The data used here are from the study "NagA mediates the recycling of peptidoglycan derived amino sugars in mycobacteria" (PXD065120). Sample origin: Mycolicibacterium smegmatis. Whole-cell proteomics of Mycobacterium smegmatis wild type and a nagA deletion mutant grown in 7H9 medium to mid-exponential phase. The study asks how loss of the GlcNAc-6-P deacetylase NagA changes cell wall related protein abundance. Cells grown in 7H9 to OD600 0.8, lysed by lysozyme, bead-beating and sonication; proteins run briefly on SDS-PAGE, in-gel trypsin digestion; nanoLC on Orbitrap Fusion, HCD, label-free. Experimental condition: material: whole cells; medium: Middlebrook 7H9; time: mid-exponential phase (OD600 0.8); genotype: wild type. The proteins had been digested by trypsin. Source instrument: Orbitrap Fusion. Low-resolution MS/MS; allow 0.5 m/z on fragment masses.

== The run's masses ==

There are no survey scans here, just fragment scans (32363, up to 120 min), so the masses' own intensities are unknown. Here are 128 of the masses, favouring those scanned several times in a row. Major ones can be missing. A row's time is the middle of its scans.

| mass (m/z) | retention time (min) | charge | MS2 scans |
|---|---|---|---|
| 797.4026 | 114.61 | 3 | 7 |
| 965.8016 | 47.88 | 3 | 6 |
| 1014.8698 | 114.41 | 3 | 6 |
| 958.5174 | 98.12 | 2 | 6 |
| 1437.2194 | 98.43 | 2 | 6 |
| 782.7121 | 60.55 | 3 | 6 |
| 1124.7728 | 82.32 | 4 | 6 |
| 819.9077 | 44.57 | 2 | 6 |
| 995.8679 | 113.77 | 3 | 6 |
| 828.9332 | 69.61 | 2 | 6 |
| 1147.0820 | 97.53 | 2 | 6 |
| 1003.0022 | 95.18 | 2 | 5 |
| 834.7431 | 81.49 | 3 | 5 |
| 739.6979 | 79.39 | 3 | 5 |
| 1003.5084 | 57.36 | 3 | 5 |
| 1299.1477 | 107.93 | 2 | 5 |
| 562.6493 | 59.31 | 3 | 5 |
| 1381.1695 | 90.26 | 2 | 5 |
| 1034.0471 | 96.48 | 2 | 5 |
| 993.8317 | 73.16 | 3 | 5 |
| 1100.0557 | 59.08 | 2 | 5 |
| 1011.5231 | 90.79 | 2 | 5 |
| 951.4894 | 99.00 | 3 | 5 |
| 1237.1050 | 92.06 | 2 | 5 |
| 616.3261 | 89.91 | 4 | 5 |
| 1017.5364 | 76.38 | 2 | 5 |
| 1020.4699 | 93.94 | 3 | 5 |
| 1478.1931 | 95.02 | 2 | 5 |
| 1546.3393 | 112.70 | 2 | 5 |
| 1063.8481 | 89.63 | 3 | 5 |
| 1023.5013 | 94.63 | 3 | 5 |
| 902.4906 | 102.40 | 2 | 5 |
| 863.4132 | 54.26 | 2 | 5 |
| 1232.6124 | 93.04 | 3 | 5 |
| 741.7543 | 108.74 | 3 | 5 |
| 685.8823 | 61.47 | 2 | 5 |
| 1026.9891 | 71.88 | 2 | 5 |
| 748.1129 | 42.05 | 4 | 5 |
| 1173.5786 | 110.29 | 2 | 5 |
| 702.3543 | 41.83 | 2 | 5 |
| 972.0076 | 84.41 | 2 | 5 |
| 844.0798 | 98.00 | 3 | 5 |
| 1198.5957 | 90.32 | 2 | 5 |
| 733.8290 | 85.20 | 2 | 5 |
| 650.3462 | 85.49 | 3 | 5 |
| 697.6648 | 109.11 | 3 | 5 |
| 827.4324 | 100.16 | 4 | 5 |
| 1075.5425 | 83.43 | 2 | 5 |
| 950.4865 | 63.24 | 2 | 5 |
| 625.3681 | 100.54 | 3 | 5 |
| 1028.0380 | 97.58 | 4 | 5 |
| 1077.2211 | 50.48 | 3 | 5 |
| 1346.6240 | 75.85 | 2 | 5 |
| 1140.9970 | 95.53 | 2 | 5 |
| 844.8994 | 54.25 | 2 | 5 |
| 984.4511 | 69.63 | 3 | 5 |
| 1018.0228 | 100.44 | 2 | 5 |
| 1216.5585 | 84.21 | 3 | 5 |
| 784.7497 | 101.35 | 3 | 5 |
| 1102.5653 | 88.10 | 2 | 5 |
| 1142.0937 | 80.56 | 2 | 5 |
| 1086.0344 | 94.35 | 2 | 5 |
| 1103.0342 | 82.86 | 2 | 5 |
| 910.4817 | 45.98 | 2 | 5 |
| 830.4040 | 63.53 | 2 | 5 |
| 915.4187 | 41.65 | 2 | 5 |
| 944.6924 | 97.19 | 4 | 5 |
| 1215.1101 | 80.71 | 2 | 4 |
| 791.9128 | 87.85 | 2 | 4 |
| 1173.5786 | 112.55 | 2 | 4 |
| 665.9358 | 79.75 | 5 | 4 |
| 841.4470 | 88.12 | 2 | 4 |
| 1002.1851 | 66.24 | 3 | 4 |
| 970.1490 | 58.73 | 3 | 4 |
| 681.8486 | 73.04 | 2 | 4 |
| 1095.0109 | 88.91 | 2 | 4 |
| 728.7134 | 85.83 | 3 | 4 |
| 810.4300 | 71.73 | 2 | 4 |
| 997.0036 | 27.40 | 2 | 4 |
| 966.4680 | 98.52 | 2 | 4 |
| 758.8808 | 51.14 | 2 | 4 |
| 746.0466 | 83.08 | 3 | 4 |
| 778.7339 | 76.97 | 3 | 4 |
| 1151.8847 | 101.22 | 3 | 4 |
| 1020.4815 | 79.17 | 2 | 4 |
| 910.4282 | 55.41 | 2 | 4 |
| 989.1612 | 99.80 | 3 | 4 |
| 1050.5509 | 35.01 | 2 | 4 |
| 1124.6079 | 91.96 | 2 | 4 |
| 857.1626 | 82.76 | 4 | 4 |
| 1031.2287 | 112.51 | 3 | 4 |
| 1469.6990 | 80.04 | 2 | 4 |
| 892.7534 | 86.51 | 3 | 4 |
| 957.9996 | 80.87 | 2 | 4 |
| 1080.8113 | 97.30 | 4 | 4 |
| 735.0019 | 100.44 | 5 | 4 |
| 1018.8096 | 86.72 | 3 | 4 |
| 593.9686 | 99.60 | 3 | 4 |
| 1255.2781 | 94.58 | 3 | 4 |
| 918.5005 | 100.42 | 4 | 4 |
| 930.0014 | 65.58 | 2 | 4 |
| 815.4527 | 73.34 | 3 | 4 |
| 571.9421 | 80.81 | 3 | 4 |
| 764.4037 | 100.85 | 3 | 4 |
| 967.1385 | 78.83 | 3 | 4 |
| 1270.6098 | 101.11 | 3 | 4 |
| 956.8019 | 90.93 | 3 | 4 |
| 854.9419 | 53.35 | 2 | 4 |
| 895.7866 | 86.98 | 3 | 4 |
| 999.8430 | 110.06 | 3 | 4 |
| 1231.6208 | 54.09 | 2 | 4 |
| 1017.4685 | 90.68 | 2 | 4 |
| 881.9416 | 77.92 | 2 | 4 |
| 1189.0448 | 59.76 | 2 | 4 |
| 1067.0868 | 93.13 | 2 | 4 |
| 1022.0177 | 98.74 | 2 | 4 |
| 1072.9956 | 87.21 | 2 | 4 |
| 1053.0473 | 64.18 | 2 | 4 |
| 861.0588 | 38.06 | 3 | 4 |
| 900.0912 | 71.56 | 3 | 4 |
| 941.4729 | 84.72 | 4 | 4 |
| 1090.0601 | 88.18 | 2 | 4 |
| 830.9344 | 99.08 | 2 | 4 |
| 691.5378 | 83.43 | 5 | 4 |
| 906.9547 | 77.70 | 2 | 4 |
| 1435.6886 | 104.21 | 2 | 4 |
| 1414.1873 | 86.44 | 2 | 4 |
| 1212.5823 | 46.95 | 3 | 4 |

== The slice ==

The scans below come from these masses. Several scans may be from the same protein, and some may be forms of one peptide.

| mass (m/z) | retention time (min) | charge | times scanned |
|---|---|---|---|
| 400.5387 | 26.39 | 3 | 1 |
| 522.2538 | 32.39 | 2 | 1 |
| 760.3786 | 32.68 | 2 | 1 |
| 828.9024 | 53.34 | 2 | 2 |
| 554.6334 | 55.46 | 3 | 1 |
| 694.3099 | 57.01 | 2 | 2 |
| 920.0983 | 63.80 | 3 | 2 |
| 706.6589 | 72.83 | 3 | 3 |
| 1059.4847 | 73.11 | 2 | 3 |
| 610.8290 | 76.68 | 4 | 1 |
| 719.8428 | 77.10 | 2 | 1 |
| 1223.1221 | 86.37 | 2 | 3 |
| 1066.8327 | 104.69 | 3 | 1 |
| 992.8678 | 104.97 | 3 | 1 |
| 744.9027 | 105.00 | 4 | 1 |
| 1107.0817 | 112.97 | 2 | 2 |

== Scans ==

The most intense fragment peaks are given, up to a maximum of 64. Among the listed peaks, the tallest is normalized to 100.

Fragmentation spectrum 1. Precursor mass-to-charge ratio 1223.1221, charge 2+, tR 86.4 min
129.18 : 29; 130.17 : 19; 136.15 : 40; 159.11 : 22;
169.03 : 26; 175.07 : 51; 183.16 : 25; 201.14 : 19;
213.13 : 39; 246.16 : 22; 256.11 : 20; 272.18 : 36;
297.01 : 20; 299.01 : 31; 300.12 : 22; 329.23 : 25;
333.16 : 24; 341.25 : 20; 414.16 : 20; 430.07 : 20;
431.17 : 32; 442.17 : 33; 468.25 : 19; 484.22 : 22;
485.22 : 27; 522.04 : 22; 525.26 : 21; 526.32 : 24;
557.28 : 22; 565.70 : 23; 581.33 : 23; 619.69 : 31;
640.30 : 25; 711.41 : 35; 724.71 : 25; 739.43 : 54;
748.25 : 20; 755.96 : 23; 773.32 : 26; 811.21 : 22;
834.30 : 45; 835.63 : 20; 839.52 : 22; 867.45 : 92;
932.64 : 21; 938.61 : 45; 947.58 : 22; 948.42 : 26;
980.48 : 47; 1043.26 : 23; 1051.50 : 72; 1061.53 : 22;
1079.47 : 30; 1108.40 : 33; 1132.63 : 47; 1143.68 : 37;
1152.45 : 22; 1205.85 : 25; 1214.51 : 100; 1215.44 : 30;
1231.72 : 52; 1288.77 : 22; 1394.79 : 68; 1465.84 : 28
Shortlist:
1. AAEAGSDHQLAYVNALTTSVLSAR - 99%
Protein: Aminopeptidase N (MSMEI_4573, I7FI17)
Peak identities: Imm-Y 136.15 | y1+ 175.07 | y2+ 246.16 | b3+ 272.18 | y3+ 333.16 | b8+ 739.43 | y8+ 834.30 | b9+ 867.45 | y9+ 947.58 | b10+ 980.48 | y20-H2O++ 1043.26 | b11+ 1051.50 | y11+ 1132.63 | y12+ 1231.72 | y13+ 1394.79 | y14+ 1465.84

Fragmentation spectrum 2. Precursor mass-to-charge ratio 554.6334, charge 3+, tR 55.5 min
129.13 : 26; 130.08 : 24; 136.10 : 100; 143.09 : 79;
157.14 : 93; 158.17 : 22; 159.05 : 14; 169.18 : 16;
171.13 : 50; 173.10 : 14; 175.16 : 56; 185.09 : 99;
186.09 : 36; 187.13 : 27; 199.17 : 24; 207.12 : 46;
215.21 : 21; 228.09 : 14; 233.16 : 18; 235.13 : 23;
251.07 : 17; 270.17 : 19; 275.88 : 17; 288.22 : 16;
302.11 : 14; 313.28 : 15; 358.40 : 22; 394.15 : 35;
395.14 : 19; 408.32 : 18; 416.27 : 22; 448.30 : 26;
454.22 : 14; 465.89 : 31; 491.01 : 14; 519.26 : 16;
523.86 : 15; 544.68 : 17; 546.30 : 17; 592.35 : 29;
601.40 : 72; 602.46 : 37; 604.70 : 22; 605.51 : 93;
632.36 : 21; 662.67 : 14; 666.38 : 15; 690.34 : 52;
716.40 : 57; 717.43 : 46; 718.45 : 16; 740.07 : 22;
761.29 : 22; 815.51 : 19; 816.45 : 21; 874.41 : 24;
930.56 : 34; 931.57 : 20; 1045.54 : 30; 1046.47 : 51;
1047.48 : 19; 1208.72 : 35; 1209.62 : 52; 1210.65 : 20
Shortlist:
1. LAVGIYDDVDGKLQR - 99%
Protein: Aminopeptidase N (MSMEI_4573, I7FI17)
Peak identities: Imm-Y 136.10 | a2+ or y1-H2O+ 157.14 | y1+ 175.16 | b2+ 185.09 | a4+ 313.28 | y7++ 408.32 | y3+ 416.27 | b5+ 454.22 | y8++ 465.89 | y5+ 601.40 | y5+ iso1 602.46 | y10++ 604.70 | y12++ 690.34 | y6+ 716.40 | y7+ 815.51 | y8+ 930.56 | y8+ iso1 931.57 | y9+ 1045.54 | y10+ 1208.72

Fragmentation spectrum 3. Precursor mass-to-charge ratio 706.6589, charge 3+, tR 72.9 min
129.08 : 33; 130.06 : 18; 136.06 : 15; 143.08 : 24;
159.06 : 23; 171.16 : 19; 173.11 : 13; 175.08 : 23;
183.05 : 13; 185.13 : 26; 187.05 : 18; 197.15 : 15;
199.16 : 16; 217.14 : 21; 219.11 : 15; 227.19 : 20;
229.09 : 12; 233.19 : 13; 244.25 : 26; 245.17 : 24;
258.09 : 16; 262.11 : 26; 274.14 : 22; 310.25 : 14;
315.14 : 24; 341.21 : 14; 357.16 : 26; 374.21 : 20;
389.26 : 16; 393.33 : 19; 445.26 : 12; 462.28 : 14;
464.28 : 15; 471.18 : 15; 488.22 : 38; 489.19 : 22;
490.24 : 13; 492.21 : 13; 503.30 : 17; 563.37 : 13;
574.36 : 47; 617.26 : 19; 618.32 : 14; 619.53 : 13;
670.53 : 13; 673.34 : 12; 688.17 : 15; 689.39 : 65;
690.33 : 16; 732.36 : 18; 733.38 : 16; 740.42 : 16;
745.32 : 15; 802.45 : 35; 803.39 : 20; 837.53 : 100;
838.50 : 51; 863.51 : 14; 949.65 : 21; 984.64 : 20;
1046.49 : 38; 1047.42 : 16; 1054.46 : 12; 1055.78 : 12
Shortlist:
1. SGEIDADGPETPFIDAEAQR - 99%
Protein: Aminopeptidase N (MSMEI_4573, I7FI17)
Peak identities: y1+ 175.08 | b3+ 274.14 | y3+ 374.21 | y4+ 503.30 | y5+ 574.36 | y6+ 689.39 | y6+ iso1 690.33 | b8+ 745.32 | y7+ 802.45 | y7+ iso1 803.39 | y8+ 949.65 | y9+ 1046.49 | y9+ iso1 1047.42 | b11-H2O+ 1054.46

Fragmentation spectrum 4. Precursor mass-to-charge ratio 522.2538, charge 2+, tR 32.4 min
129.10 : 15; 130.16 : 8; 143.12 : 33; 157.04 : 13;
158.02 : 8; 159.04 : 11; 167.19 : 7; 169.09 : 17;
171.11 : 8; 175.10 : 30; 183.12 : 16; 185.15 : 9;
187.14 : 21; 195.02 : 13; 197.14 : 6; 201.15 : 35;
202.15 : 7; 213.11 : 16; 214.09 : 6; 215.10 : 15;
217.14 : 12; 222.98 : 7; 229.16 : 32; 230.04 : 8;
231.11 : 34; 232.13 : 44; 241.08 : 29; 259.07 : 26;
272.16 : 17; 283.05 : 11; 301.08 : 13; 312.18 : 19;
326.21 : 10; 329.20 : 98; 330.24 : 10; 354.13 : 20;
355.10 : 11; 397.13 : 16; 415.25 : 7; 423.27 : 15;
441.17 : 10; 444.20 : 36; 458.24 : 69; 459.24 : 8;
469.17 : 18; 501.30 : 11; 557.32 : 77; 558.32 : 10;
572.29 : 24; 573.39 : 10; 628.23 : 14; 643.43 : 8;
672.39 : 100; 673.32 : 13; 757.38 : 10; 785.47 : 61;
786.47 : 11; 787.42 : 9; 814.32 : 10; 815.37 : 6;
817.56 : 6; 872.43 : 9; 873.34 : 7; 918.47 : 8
Shortlist:
1. EELDVEGPR - 99%
Protein: Aminopeptidase N (MSMEI_4573, I7FI17)
Peak identities: y1-H2O+ 157.04 | y1+ 175.10 | a2+ 231.11 | b2-H2O+ 241.08 | b2+ 259.07 | y2+ 272.16 | y3-NH3+ 312.18 | y3+ 329.20 | b3-H2O+ 354.13 | y4-NH3+ 441.17 | y4+ 458.24 | b4-H2O+ 469.17 | y5+ 557.32 | y5+ iso1 558.32 | y6+ 672.39 | y6+ iso1 673.32 | y7+ 785.47 | y7+ iso1 786.47

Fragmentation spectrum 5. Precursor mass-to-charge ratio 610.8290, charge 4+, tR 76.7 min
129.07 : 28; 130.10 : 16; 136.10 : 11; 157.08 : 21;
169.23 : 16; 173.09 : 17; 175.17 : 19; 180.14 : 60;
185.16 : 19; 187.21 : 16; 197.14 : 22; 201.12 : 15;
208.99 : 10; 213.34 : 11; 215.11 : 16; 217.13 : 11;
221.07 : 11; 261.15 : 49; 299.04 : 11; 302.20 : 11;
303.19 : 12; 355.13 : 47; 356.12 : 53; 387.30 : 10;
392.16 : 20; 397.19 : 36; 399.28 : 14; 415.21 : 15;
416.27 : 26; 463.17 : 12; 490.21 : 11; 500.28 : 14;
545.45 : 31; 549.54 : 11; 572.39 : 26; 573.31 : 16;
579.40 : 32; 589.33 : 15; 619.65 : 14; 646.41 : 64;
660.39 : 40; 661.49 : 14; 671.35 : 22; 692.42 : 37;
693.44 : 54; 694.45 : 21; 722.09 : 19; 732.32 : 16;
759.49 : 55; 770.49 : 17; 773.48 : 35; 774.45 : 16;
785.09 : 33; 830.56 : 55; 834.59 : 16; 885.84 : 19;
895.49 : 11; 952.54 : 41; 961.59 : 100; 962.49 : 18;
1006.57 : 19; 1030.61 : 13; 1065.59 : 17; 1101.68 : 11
Shortlist:
1. ARDFVALVSSGVHAETEVGVLQR - 99%
Protein: Aminopeptidase N (MSMEI_4573, I7FI17)
Peak identities: y1+ 175.17 | y2+ 303.19 | b7++ 387.30 | y3-NH3+ 399.28 | y3+ 416.27 | b4+ 490.21 | y5+ 572.39 | b5+ 589.33 | b6+ 660.39 | b6+ iso1 661.49 | y6+ 671.35 | b15++ 770.49 | b7+ 773.48 | b7+ iso1 774.45 | y15++ 785.09 | y16++ 834.59 | y9+ 1030.61 | y10+ 1101.68

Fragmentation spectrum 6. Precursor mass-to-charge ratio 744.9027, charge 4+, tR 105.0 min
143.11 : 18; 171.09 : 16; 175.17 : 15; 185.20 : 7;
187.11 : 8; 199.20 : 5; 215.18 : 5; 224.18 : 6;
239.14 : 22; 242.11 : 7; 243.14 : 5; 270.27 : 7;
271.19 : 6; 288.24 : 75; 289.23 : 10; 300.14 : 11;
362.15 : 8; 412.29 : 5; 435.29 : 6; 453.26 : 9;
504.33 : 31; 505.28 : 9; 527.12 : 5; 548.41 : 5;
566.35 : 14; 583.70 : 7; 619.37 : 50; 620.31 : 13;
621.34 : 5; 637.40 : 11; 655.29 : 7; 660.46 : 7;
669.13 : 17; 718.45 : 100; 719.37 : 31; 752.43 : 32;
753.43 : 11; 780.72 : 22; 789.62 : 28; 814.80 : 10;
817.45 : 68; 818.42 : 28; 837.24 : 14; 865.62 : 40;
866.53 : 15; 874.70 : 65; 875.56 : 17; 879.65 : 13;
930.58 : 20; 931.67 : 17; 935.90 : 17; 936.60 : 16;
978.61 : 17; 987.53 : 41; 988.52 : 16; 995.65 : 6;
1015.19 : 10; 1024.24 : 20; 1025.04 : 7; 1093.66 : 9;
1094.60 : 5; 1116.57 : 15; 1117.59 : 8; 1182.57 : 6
Shortlist:
1. HTTLLADLLDKDPGSLGLEGLVVDTDLR - 99%
Protein: Aminopeptidase N (MSMEI_4573, I7FI17)
Peak identities: y1+ 175.17 | b2+ 239.14 | y2-H2O+ 270.27 | y2+ 288.24 | b4-H2O+ 435.29 | b4+ 453.26 | y4+ 504.33 | y4+ iso1 505.28 | b5-H2O+ 548.41 | b5+ 566.35 | y5+ 619.37 | y5+ iso1 620.31 | b6+ 637.40 | b12++ 669.13 | y6+ 718.45 | y6+ iso1 719.37 | b7+ 752.43 | b7+ iso1 753.43 | b15++ 789.62 | y7+ 817.45 | y7+ iso1 818.42 | b16-H2O++ 837.24 | b8+ 865.62 | b8+ iso1 866.53 | b17++ 874.70 | y8+ 930.58 | b9+ 978.61 | y9+ 987.53 | y9+ iso1 988.52 | b19++ 995.65 | b20-H2O++ 1015.19 | b20++ 1024.24 | b10+ 1093.66 | b10+ iso1 1094.60 | y10+ 1116.57 | y10+ iso1 1117.59

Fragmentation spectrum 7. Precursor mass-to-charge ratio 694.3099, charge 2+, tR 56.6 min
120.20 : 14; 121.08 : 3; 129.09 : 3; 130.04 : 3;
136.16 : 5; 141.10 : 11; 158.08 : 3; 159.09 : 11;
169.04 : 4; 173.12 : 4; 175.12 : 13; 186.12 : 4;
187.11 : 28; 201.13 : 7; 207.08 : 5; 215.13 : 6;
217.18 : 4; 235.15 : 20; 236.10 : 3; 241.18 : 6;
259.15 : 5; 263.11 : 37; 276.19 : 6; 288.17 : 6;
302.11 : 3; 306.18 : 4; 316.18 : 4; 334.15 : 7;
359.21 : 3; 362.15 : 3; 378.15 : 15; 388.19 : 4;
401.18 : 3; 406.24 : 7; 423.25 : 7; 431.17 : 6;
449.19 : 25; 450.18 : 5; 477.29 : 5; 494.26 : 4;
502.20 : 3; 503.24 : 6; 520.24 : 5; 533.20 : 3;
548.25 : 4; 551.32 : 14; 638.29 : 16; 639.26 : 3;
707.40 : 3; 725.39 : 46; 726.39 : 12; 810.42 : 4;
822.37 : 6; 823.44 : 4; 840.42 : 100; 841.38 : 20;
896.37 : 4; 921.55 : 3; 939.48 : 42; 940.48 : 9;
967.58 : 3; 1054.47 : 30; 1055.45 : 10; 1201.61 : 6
Shortlist:
1. ADFDVDSSGAFTR - 99%
Protein: Aminopeptidase N (MSMEI_4573, I7FI17)
Peak identities: Imm-F 120.20 | y1-NH3+ 158.08 | a2+ 159.09 | b2-H2O+ 169.04 | y1+ 175.12 | b2+ 187.11 | y2-NH3+ 259.15 | y2+ 276.19 | a3+ 306.18 | b3-H2O+ 316.18 | b3+ 334.15 | y3-NH3+ 406.24 | y3+ 423.25 | b4-H2O+ 431.17 | b4+ 449.19 | b4+ iso1 450.18 | y4-NH3+ 477.29 | y4+ 494.26 | a5+ 520.24 | b5+ 548.25 | y5+ 551.32 | y6+ 638.29 | y6+ iso1 639.26 | y7-H2O+ 707.40 | y7+ 725.39 | y7+ iso1 726.39 | y8-H2O+ 822.37 | y8+ 840.42 | y8+ iso1 841.38 | y9-H2O+ 921.55 | y9+ 939.48 | y9+ iso1 940.48 | y10+ 1054.47 | y10+ iso1 1055.45 | y11+ 1201.61

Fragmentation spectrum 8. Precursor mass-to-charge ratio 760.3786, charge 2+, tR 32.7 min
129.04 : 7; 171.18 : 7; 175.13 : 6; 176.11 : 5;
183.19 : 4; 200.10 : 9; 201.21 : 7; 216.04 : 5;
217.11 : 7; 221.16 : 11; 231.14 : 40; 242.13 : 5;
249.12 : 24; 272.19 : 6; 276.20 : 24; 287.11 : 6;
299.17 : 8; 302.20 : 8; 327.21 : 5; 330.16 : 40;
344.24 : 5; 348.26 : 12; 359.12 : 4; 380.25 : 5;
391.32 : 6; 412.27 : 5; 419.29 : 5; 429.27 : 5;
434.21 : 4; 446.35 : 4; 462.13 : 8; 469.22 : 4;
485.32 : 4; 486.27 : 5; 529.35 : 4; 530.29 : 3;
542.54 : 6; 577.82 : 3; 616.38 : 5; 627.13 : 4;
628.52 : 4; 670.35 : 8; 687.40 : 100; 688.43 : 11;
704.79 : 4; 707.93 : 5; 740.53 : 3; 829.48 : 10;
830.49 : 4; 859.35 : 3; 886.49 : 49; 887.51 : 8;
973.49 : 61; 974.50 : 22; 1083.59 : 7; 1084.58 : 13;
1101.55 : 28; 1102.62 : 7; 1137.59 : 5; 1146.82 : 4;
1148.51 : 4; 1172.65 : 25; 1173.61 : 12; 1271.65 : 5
Shortlist:
1. FTVAQSGAAPGAGETR - 99%
Protein: Aminopeptidase N (MSMEI_4573, I7FI17)
Peak identities: y1+ 175.13 | a2+ 221.16 | b2-H2O+ 231.14 | b2+ 249.12 | y2+ 276.20 | b3-H2O+ 330.16 | b3+ 348.26 | a4+ 391.32 | b4+ 419.29 | y4+ 462.13 | b5-H2O+ 529.35 | b6-H2O+ 616.38 | y7-NH3+ 670.35 | y7+ 687.40 | y7+ iso1 688.43 | y9+ 829.48 | y9+ iso1 830.49 | y10+ 886.49 | y10+ iso1 887.51 | y11+ 973.49 | y11+ iso1 974.50 | y12-H2O+ 1083.59 | y12-NH3+ 1084.58 | y12+ 1101.55 | y12+ iso1 1102.62 | y13+ 1172.65 | y13+ iso1 1173.61 | y14+ 1271.65

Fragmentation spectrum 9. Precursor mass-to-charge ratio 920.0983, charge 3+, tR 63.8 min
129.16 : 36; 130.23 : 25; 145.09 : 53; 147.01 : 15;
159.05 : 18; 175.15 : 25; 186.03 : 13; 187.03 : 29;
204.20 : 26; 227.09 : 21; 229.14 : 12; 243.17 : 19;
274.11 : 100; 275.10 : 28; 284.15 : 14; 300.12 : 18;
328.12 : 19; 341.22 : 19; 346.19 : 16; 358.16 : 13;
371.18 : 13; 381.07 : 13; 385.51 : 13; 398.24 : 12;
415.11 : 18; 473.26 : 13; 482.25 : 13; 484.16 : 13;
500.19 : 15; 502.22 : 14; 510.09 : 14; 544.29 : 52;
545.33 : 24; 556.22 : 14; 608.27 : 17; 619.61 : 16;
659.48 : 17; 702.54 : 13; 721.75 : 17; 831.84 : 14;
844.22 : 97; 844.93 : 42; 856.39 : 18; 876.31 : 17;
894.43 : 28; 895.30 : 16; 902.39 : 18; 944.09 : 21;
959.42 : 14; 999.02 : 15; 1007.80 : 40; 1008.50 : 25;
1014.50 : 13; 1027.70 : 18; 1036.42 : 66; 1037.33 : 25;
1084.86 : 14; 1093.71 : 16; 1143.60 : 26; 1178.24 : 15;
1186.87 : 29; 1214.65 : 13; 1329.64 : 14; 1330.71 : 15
Relative to scan 3, this peptide measures about 640.32 Da heavier. Recurring here: scan 3's b3+. Moved by the same mass: that scan's y3+ to 1014.50 (y10+ here), y4+ to 1143.60 (y11+ here), y5+ to 1214.65 (y12+ here), y6+ to 1329.64 (y13+ here).
Shortlist:
1. SGEIDADGPETPFIDAEAQRDPTAAGK - 99%
Protein: Aminopeptidase N (MSMEI_4573, I7FI17)
Peak identities: y1-H2O+ 129.16 | b2+ 145.09 | y1+ 147.01 | y2+ 204.20 | b3+ 274.11 | y4+ 346.19 | b5-H2O+ 484.16 | b5+ 502.22 | y6+ 544.29 | y6+ iso1 545.33 | y14++ 721.75 | y16++ 844.22 | y17++ 894.43 | y19++ 1007.80 | y10+ 1014.50 | y20++ 1036.42 | y21++ 1093.71 | y11+ 1143.60 | y23++ 1186.87 | y12+ 1214.65 | y13+ 1329.64

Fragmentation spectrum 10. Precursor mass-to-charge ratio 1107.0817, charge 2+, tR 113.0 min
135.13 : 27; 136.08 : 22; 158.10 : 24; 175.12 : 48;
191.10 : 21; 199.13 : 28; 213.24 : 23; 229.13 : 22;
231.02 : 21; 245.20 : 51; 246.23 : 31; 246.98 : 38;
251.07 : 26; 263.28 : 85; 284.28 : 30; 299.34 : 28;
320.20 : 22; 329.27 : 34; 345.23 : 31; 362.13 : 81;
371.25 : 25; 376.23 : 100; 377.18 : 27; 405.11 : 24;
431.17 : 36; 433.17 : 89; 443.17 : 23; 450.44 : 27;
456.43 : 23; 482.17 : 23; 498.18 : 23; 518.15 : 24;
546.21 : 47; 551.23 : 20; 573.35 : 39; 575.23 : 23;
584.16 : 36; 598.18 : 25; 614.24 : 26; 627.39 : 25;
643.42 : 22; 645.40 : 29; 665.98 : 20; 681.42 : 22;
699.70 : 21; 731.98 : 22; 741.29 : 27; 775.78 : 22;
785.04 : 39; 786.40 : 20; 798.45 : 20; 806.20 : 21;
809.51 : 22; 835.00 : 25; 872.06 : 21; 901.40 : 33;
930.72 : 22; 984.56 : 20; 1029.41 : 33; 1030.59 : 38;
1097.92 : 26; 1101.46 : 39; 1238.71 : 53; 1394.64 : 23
Compared with scan 5, this peptide measures about 227.14 Da lighter. Recurring here: scan 5's y1+, y9+, y10+ and y15++. Shifted by that mass: scan 5's b4+ to 263.28 (b2+ here), b5+ to 362.13 (b3+ here), b6+ to 433.17 (b4+ here), b7+ to 546.21 (b5+ here).
Shortlist:
1. DFVALVSSGVHAETEVGVLQR - 99%
Protein: Aminopeptidase N (MSMEI_4573, I7FI17)
Peak identities: y1-NH3+ 158.10 | y1+ 175.12 | b2-H2O+ 245.20 | b2+ 263.28 | b3+ 362.13 | a4+ 405.11 | b4+ 433.17 | a5+ 518.15 | b5+ 546.21 | y10++ 551.23 | b6-H2O+ 627.39 | b6+ 645.40 | y14++ 741.29 | y15++ 785.04 | y8+ 901.40 | y9+ 1030.59 | p-H2O++ 1097.92 | y10+ 1101.46 | y11+ 1238.71 | y13+ 1394.64

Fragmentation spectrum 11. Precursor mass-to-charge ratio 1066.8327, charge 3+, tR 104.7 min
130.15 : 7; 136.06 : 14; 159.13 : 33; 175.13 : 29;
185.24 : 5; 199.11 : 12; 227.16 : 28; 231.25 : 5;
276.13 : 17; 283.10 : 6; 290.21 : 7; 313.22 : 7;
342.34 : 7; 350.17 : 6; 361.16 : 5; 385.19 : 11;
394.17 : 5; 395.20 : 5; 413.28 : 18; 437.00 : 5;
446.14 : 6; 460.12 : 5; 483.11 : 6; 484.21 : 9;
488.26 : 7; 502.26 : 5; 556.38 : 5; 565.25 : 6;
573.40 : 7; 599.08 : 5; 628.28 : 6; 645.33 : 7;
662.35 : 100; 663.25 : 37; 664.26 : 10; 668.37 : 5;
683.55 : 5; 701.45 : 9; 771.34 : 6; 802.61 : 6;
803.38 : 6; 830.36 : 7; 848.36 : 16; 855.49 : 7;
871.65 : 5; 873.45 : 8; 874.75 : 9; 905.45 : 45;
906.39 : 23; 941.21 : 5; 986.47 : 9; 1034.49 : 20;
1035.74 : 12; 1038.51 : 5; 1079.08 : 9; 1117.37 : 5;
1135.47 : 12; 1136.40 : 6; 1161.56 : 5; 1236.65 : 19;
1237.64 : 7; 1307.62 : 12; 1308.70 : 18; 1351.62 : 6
Shortlist:
1. LLM[Oxidation]QAQTALGSYADPEWATTEGWPGFADR - 99%
Protein: Aminopeptidase N (MSMEI_4573, I7FI17)
Peak identities: Imm-Y 136.06 | Imm-W 159.13 | y1+ 175.13 | a2+ 199.11 | b2+ 227.16 | y2+ 290.21 | y3+ 361.16 | b4-H2O+ 484.21 | b4+ 502.26 | b5-NH3+ 556.38 | y5+ 565.25 | b5+ 573.40 | y6-NH3+ 645.33 | y6+ 662.35 | y6+ iso1 663.25 | b6+ 701.45 | y7-H2O+ 830.36 | y7+ 848.36 | b8-H2O+ 855.49 | b8+ 873.45 | y8+ 905.45 | y8+ iso1 906.39 | b9+ 986.47 | y9+ 1034.49 | y10+ 1135.47 | y10+ iso1 1136.40 | y11+ 1236.65 | y11+ iso1 1237.64 | y12+ 1307.62 | b24-H2O++ 1308.70

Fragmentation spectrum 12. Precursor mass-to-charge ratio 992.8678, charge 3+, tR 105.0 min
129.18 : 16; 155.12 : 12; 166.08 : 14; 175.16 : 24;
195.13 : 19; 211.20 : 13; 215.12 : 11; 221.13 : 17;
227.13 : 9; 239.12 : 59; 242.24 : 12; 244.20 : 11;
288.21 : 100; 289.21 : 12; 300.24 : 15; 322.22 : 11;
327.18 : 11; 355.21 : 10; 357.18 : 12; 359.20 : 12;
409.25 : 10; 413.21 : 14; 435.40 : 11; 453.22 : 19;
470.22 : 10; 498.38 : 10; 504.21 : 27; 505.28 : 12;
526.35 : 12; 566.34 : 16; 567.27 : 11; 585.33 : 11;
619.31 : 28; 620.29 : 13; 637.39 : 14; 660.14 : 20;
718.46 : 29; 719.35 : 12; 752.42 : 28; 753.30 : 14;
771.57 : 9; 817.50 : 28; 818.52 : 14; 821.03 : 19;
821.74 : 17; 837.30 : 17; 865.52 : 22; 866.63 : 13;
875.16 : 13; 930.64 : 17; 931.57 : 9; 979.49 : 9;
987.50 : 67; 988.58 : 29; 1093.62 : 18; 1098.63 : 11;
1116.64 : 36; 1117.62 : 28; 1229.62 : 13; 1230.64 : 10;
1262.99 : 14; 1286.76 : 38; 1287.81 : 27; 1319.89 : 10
Same neutral mass as scan 6, at another charge and at about the same time. Recurring here: that scan's y2+, y4+, y5+, y6+, y7+, y8+, y9+ and y10+.
Shortlist:
1. HTTLLADLLDKDPGSLGLEGLVVDTDLR - 99%
Protein: Aminopeptidase N (MSMEI_4573, I7FI17)
Peak identities: y1+ 175.16 | a2+ 211.20 | b2-H2O+ 221.13 | b4++ 227.13 | b2+ 239.12 | y2+ 288.21 | b3-H2O+ 322.22 | y7++ 409.25 | b4+ 453.22 | y4+ 504.21 | y4+ iso1 505.28 | b5+ 566.34 | y5+ 619.31 | y5+ iso1 620.29 | b6+ 637.39 | y6+ 718.46 | y6+ iso1 719.35 | b7+ 752.42 | b7+ iso1 753.30 | y7+ 817.50 | y7+ iso1 818.52 | y16++ 821.03 | b8+ 865.52 | b8+ iso1 866.63 | y8+ 930.64 | y8+ iso1 931.57 | y9+ 987.50 | y9+ iso1 988.58 | b10+ 1093.62 | y10-H2O+ 1098.63 | y10+ 1116.64 | y10+ iso1 1117.62 | y11+ 1229.62 | y11+ iso1 1230.64 | y24++ 1262.99 | y12+ 1286.76

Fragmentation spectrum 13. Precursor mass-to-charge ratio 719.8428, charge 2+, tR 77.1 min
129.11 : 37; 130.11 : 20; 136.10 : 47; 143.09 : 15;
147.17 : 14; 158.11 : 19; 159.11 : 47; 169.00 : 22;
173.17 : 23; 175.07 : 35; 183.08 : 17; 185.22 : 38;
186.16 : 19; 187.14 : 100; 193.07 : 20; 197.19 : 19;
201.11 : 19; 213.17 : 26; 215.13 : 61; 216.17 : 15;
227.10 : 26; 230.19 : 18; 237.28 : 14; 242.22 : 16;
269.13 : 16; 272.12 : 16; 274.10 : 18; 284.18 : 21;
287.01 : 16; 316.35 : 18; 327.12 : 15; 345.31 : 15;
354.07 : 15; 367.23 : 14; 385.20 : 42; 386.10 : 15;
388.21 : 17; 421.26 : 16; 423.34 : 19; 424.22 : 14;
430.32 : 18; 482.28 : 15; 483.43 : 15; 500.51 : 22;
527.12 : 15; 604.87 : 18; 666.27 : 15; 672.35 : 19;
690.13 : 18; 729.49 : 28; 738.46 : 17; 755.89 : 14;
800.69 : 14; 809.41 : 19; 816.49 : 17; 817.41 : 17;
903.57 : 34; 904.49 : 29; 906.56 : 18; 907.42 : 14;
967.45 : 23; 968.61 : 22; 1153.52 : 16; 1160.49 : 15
Shortlist:
1. TLAWSAAWEM[Oxidation]TR - 99%
Protein: Aminopeptidase N (MSMEI_4573, I7FI17)
Peak identities: y1-NH3+ 158.11 | Imm-W 159.11 | y1+ 175.07 | a2+ 187.14 | b2-H2O+ 197.19 | b2+ 215.13 | y3+ 423.34 | y5+ 738.46 | y6+ 809.41 | y8+ 967.45 | y9+ 1153.52

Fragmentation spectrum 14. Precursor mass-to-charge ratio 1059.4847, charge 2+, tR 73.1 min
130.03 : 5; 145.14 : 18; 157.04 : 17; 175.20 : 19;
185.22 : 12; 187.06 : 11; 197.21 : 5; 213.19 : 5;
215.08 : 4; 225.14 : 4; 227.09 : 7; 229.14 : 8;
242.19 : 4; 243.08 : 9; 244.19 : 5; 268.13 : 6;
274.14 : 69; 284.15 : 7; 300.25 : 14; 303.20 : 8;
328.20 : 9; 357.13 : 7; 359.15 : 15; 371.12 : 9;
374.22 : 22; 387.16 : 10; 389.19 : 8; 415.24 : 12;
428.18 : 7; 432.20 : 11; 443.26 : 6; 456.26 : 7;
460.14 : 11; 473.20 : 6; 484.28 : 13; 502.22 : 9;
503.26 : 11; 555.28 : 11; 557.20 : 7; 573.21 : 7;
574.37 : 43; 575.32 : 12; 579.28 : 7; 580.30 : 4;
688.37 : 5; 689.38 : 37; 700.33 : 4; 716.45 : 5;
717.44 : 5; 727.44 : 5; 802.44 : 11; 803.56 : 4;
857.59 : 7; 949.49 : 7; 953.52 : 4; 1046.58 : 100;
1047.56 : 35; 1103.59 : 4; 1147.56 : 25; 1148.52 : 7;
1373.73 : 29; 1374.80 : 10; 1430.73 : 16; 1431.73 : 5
The same neutral mass as scan 3, at another charge and at about the same time. The peaks in common include scan 3's y1+, y3+, y4+, y5+, y6+, y7+, y8+ and y9+.
Shortlist:
1. SGEIDADGPETPFIDAEAQR - 99%
Protein: Aminopeptidase N (MSMEI_4573, I7FI17)
Peak identities: b2+ 145.14 | y1+ 175.20 | b3+ 274.14 | y2+ 303.20 | y3-NH3+ 357.13 | a4+ 359.15 | y3+ 374.22 | b4+ 387.16 | b5-H2O+ 484.28 | b5+ 502.22 | y4+ 503.26 | b6-H2O+ 555.28 | b6+ 573.21 | y5+ 574.37 | y5+ iso1 575.32 | b7+ 688.37 | y6+ 689.38 | b8-H2O+ 727.44 | y7+ 802.44 | y7+ iso1 803.56 | y8+ 949.49 | b10-H2O+ 953.52 | y9+ 1046.58 | y9+ iso1 1047.56 | y10+ 1147.56 | y10+ iso1 1148.52 | y12+ 1373.73 | y12+ iso1 1374.80 | y13+ 1430.73 | y13+ iso1 1431.73

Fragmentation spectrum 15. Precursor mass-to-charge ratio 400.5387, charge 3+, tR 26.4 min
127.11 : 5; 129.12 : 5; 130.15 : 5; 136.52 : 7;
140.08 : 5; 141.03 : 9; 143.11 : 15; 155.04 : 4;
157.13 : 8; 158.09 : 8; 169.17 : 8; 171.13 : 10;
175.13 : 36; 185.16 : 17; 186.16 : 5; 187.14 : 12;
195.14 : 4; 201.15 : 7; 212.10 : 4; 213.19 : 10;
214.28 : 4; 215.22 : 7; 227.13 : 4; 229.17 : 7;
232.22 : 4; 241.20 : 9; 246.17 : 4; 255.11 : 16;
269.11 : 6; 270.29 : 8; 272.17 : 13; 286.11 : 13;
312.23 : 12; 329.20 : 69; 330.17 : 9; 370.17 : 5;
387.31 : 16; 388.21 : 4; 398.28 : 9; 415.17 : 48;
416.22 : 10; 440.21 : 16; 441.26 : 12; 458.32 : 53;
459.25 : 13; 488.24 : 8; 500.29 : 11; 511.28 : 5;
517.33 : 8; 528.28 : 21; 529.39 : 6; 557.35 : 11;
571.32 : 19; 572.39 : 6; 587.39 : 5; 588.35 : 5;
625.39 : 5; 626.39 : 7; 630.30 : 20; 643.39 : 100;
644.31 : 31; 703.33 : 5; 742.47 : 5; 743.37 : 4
Compared with scan 4, the neutral mass is about 156.10 Da heavier. Shared peaks include that scan's y1+, y2+, y3+, y4+ and y5+. Shifted by that mass: that scan's b2+ to 415.17 (b3+ here).
Shortlist:
1. REELDVEGPR - 99%
Protein: Aminopeptidase N (MSMEI_4573, I7FI17)
Peak identities: a1+ 129.12 | y1-H2O+ 157.13 | y1+ 175.13 | y2-NH3+ 255.11 | b2-NH3+ 269.11 | y5-H2O++ 270.29 | y2+ 272.17 | b2+ 286.11 | y3+ 329.20 | b3+ 415.17 | b3+ iso1 416.22 | y4-H2O+ 440.21 | y4+ 458.32 | y4+ iso1 459.25 | a4+ 500.29 | b4-NH3+ 511.28 | b4+ 528.28 | b4+ iso1 529.39 | y5+ 557.35 | b5+ 643.39 | b5+ iso1 644.31 | b6+ 742.47

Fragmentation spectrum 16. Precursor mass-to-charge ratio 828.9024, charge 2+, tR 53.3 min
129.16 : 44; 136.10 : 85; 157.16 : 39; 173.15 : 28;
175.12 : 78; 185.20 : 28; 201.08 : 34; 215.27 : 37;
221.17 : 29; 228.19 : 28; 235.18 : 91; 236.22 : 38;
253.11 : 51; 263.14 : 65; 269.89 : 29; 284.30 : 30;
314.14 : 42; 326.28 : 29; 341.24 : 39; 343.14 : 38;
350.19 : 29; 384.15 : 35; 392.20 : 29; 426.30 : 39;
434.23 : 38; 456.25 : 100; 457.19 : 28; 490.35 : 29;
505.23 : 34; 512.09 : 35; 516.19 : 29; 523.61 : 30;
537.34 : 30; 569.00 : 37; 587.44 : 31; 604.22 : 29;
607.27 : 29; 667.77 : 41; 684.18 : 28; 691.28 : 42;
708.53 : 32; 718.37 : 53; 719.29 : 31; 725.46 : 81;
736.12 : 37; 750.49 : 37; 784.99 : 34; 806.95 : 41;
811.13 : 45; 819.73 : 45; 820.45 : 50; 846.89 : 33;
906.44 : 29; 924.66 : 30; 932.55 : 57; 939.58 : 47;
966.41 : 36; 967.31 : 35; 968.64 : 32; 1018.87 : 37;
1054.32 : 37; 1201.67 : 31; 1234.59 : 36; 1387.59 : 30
Compared with scan 7, the neutral mass is about 269.18 Da heavier. Recurring here: scan 7's y1+, y7+, y9+, y10+ and y11+. Moved by the same mass: that scan's b2+ to 456.25 (b4+ here), b4+ to 718.37 (b6+ here).
Shortlist:
1. LRADFDVDSSGAFTR - 99%
Protein: Aminopeptidase N (MSMEI_4573, I7FI17)
Peak identities: y1-H2O+ 157.16 | y1+ 175.12 | b3+ 341.24 | b4+ 456.25 | b4+ iso1 457.19 | b6+ 718.37 | b6+ iso1 719.29 | y7+ 725.46 | p-H2O++ 819.73 | b8+ 932.55 | y9+ 939.58 | y10+ 1054.32 | y11+ 1201.67 | b12+ 1234.59 | y13+ 1387.59

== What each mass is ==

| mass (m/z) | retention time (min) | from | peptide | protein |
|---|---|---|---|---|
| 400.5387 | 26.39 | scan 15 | REELDVEGPR | Aminopeptidase N (I7FI17) |
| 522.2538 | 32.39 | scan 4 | EELDVEGPR | Aminopeptidase N (I7FI17) |
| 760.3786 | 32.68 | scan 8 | FTVAQSGAAPGAGETR | Aminopeptidase N (I7FI17) |
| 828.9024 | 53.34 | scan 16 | LRADFDVDSSGAFTR | Aminopeptidase N (I7FI17) |
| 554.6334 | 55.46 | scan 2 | LAVGIYDDVDGKLQR | Aminopeptidase N (I7FI17) |
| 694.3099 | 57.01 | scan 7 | ADFDVDSSGAFTR | Aminopeptidase N (I7FI17) |
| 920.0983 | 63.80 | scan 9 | SGEIDADGPETPFIDAEAQRDPTAAGK | Aminopeptidase N (I7FI17) |
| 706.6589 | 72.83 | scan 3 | SGEIDADGPETPFIDAEAQR | Aminopeptidase N (I7FI17) |
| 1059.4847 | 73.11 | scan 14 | SGEIDADGPETPFIDAEAQR | Aminopeptidase N (I7FI17) |
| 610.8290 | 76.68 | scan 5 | ARDFVALVSSGVHAETEVGVLQR | Aminopeptidase N (I7FI17) |
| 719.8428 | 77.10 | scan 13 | TLAWSAAWEM[Oxidation]TR | Aminopeptidase N (I7FI17) |
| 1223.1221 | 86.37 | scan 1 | AAEAGSDHQLAYVNALTTSVLSAR | Aminopeptidase N (I7FI17) |
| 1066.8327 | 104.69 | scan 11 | LLM[Oxidation]QAQTALGSYADPEWATTEGWPGFADR | Aminopeptidase N (I7FI17) |
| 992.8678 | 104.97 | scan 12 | HTTLLADLLDKDPGSLGLEGLVVDTDLR | Aminopeptidase N (I7FI17) |
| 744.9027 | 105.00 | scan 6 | HTTLLADLLDKDPGSLGLEGLVVDTDLR | Aminopeptidase N (I7FI17) |
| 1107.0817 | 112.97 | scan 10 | DFVALVSSGVHAETEVGVLQR | Aminopeptidase N (I7FI17) |

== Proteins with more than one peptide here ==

- Scans 1, 2, 3, 4, 5, 6, 7, 8, 9, 10, 11, 12, 13, 14, 15 and 16: 14 peptides of Aminopeptidase N (MSMEI_4573, I7FI17). These scans cover residues 457-487, 491-505, 508-517, 568-579, 585-636, 643-694 and 704-730 of its 860 residues.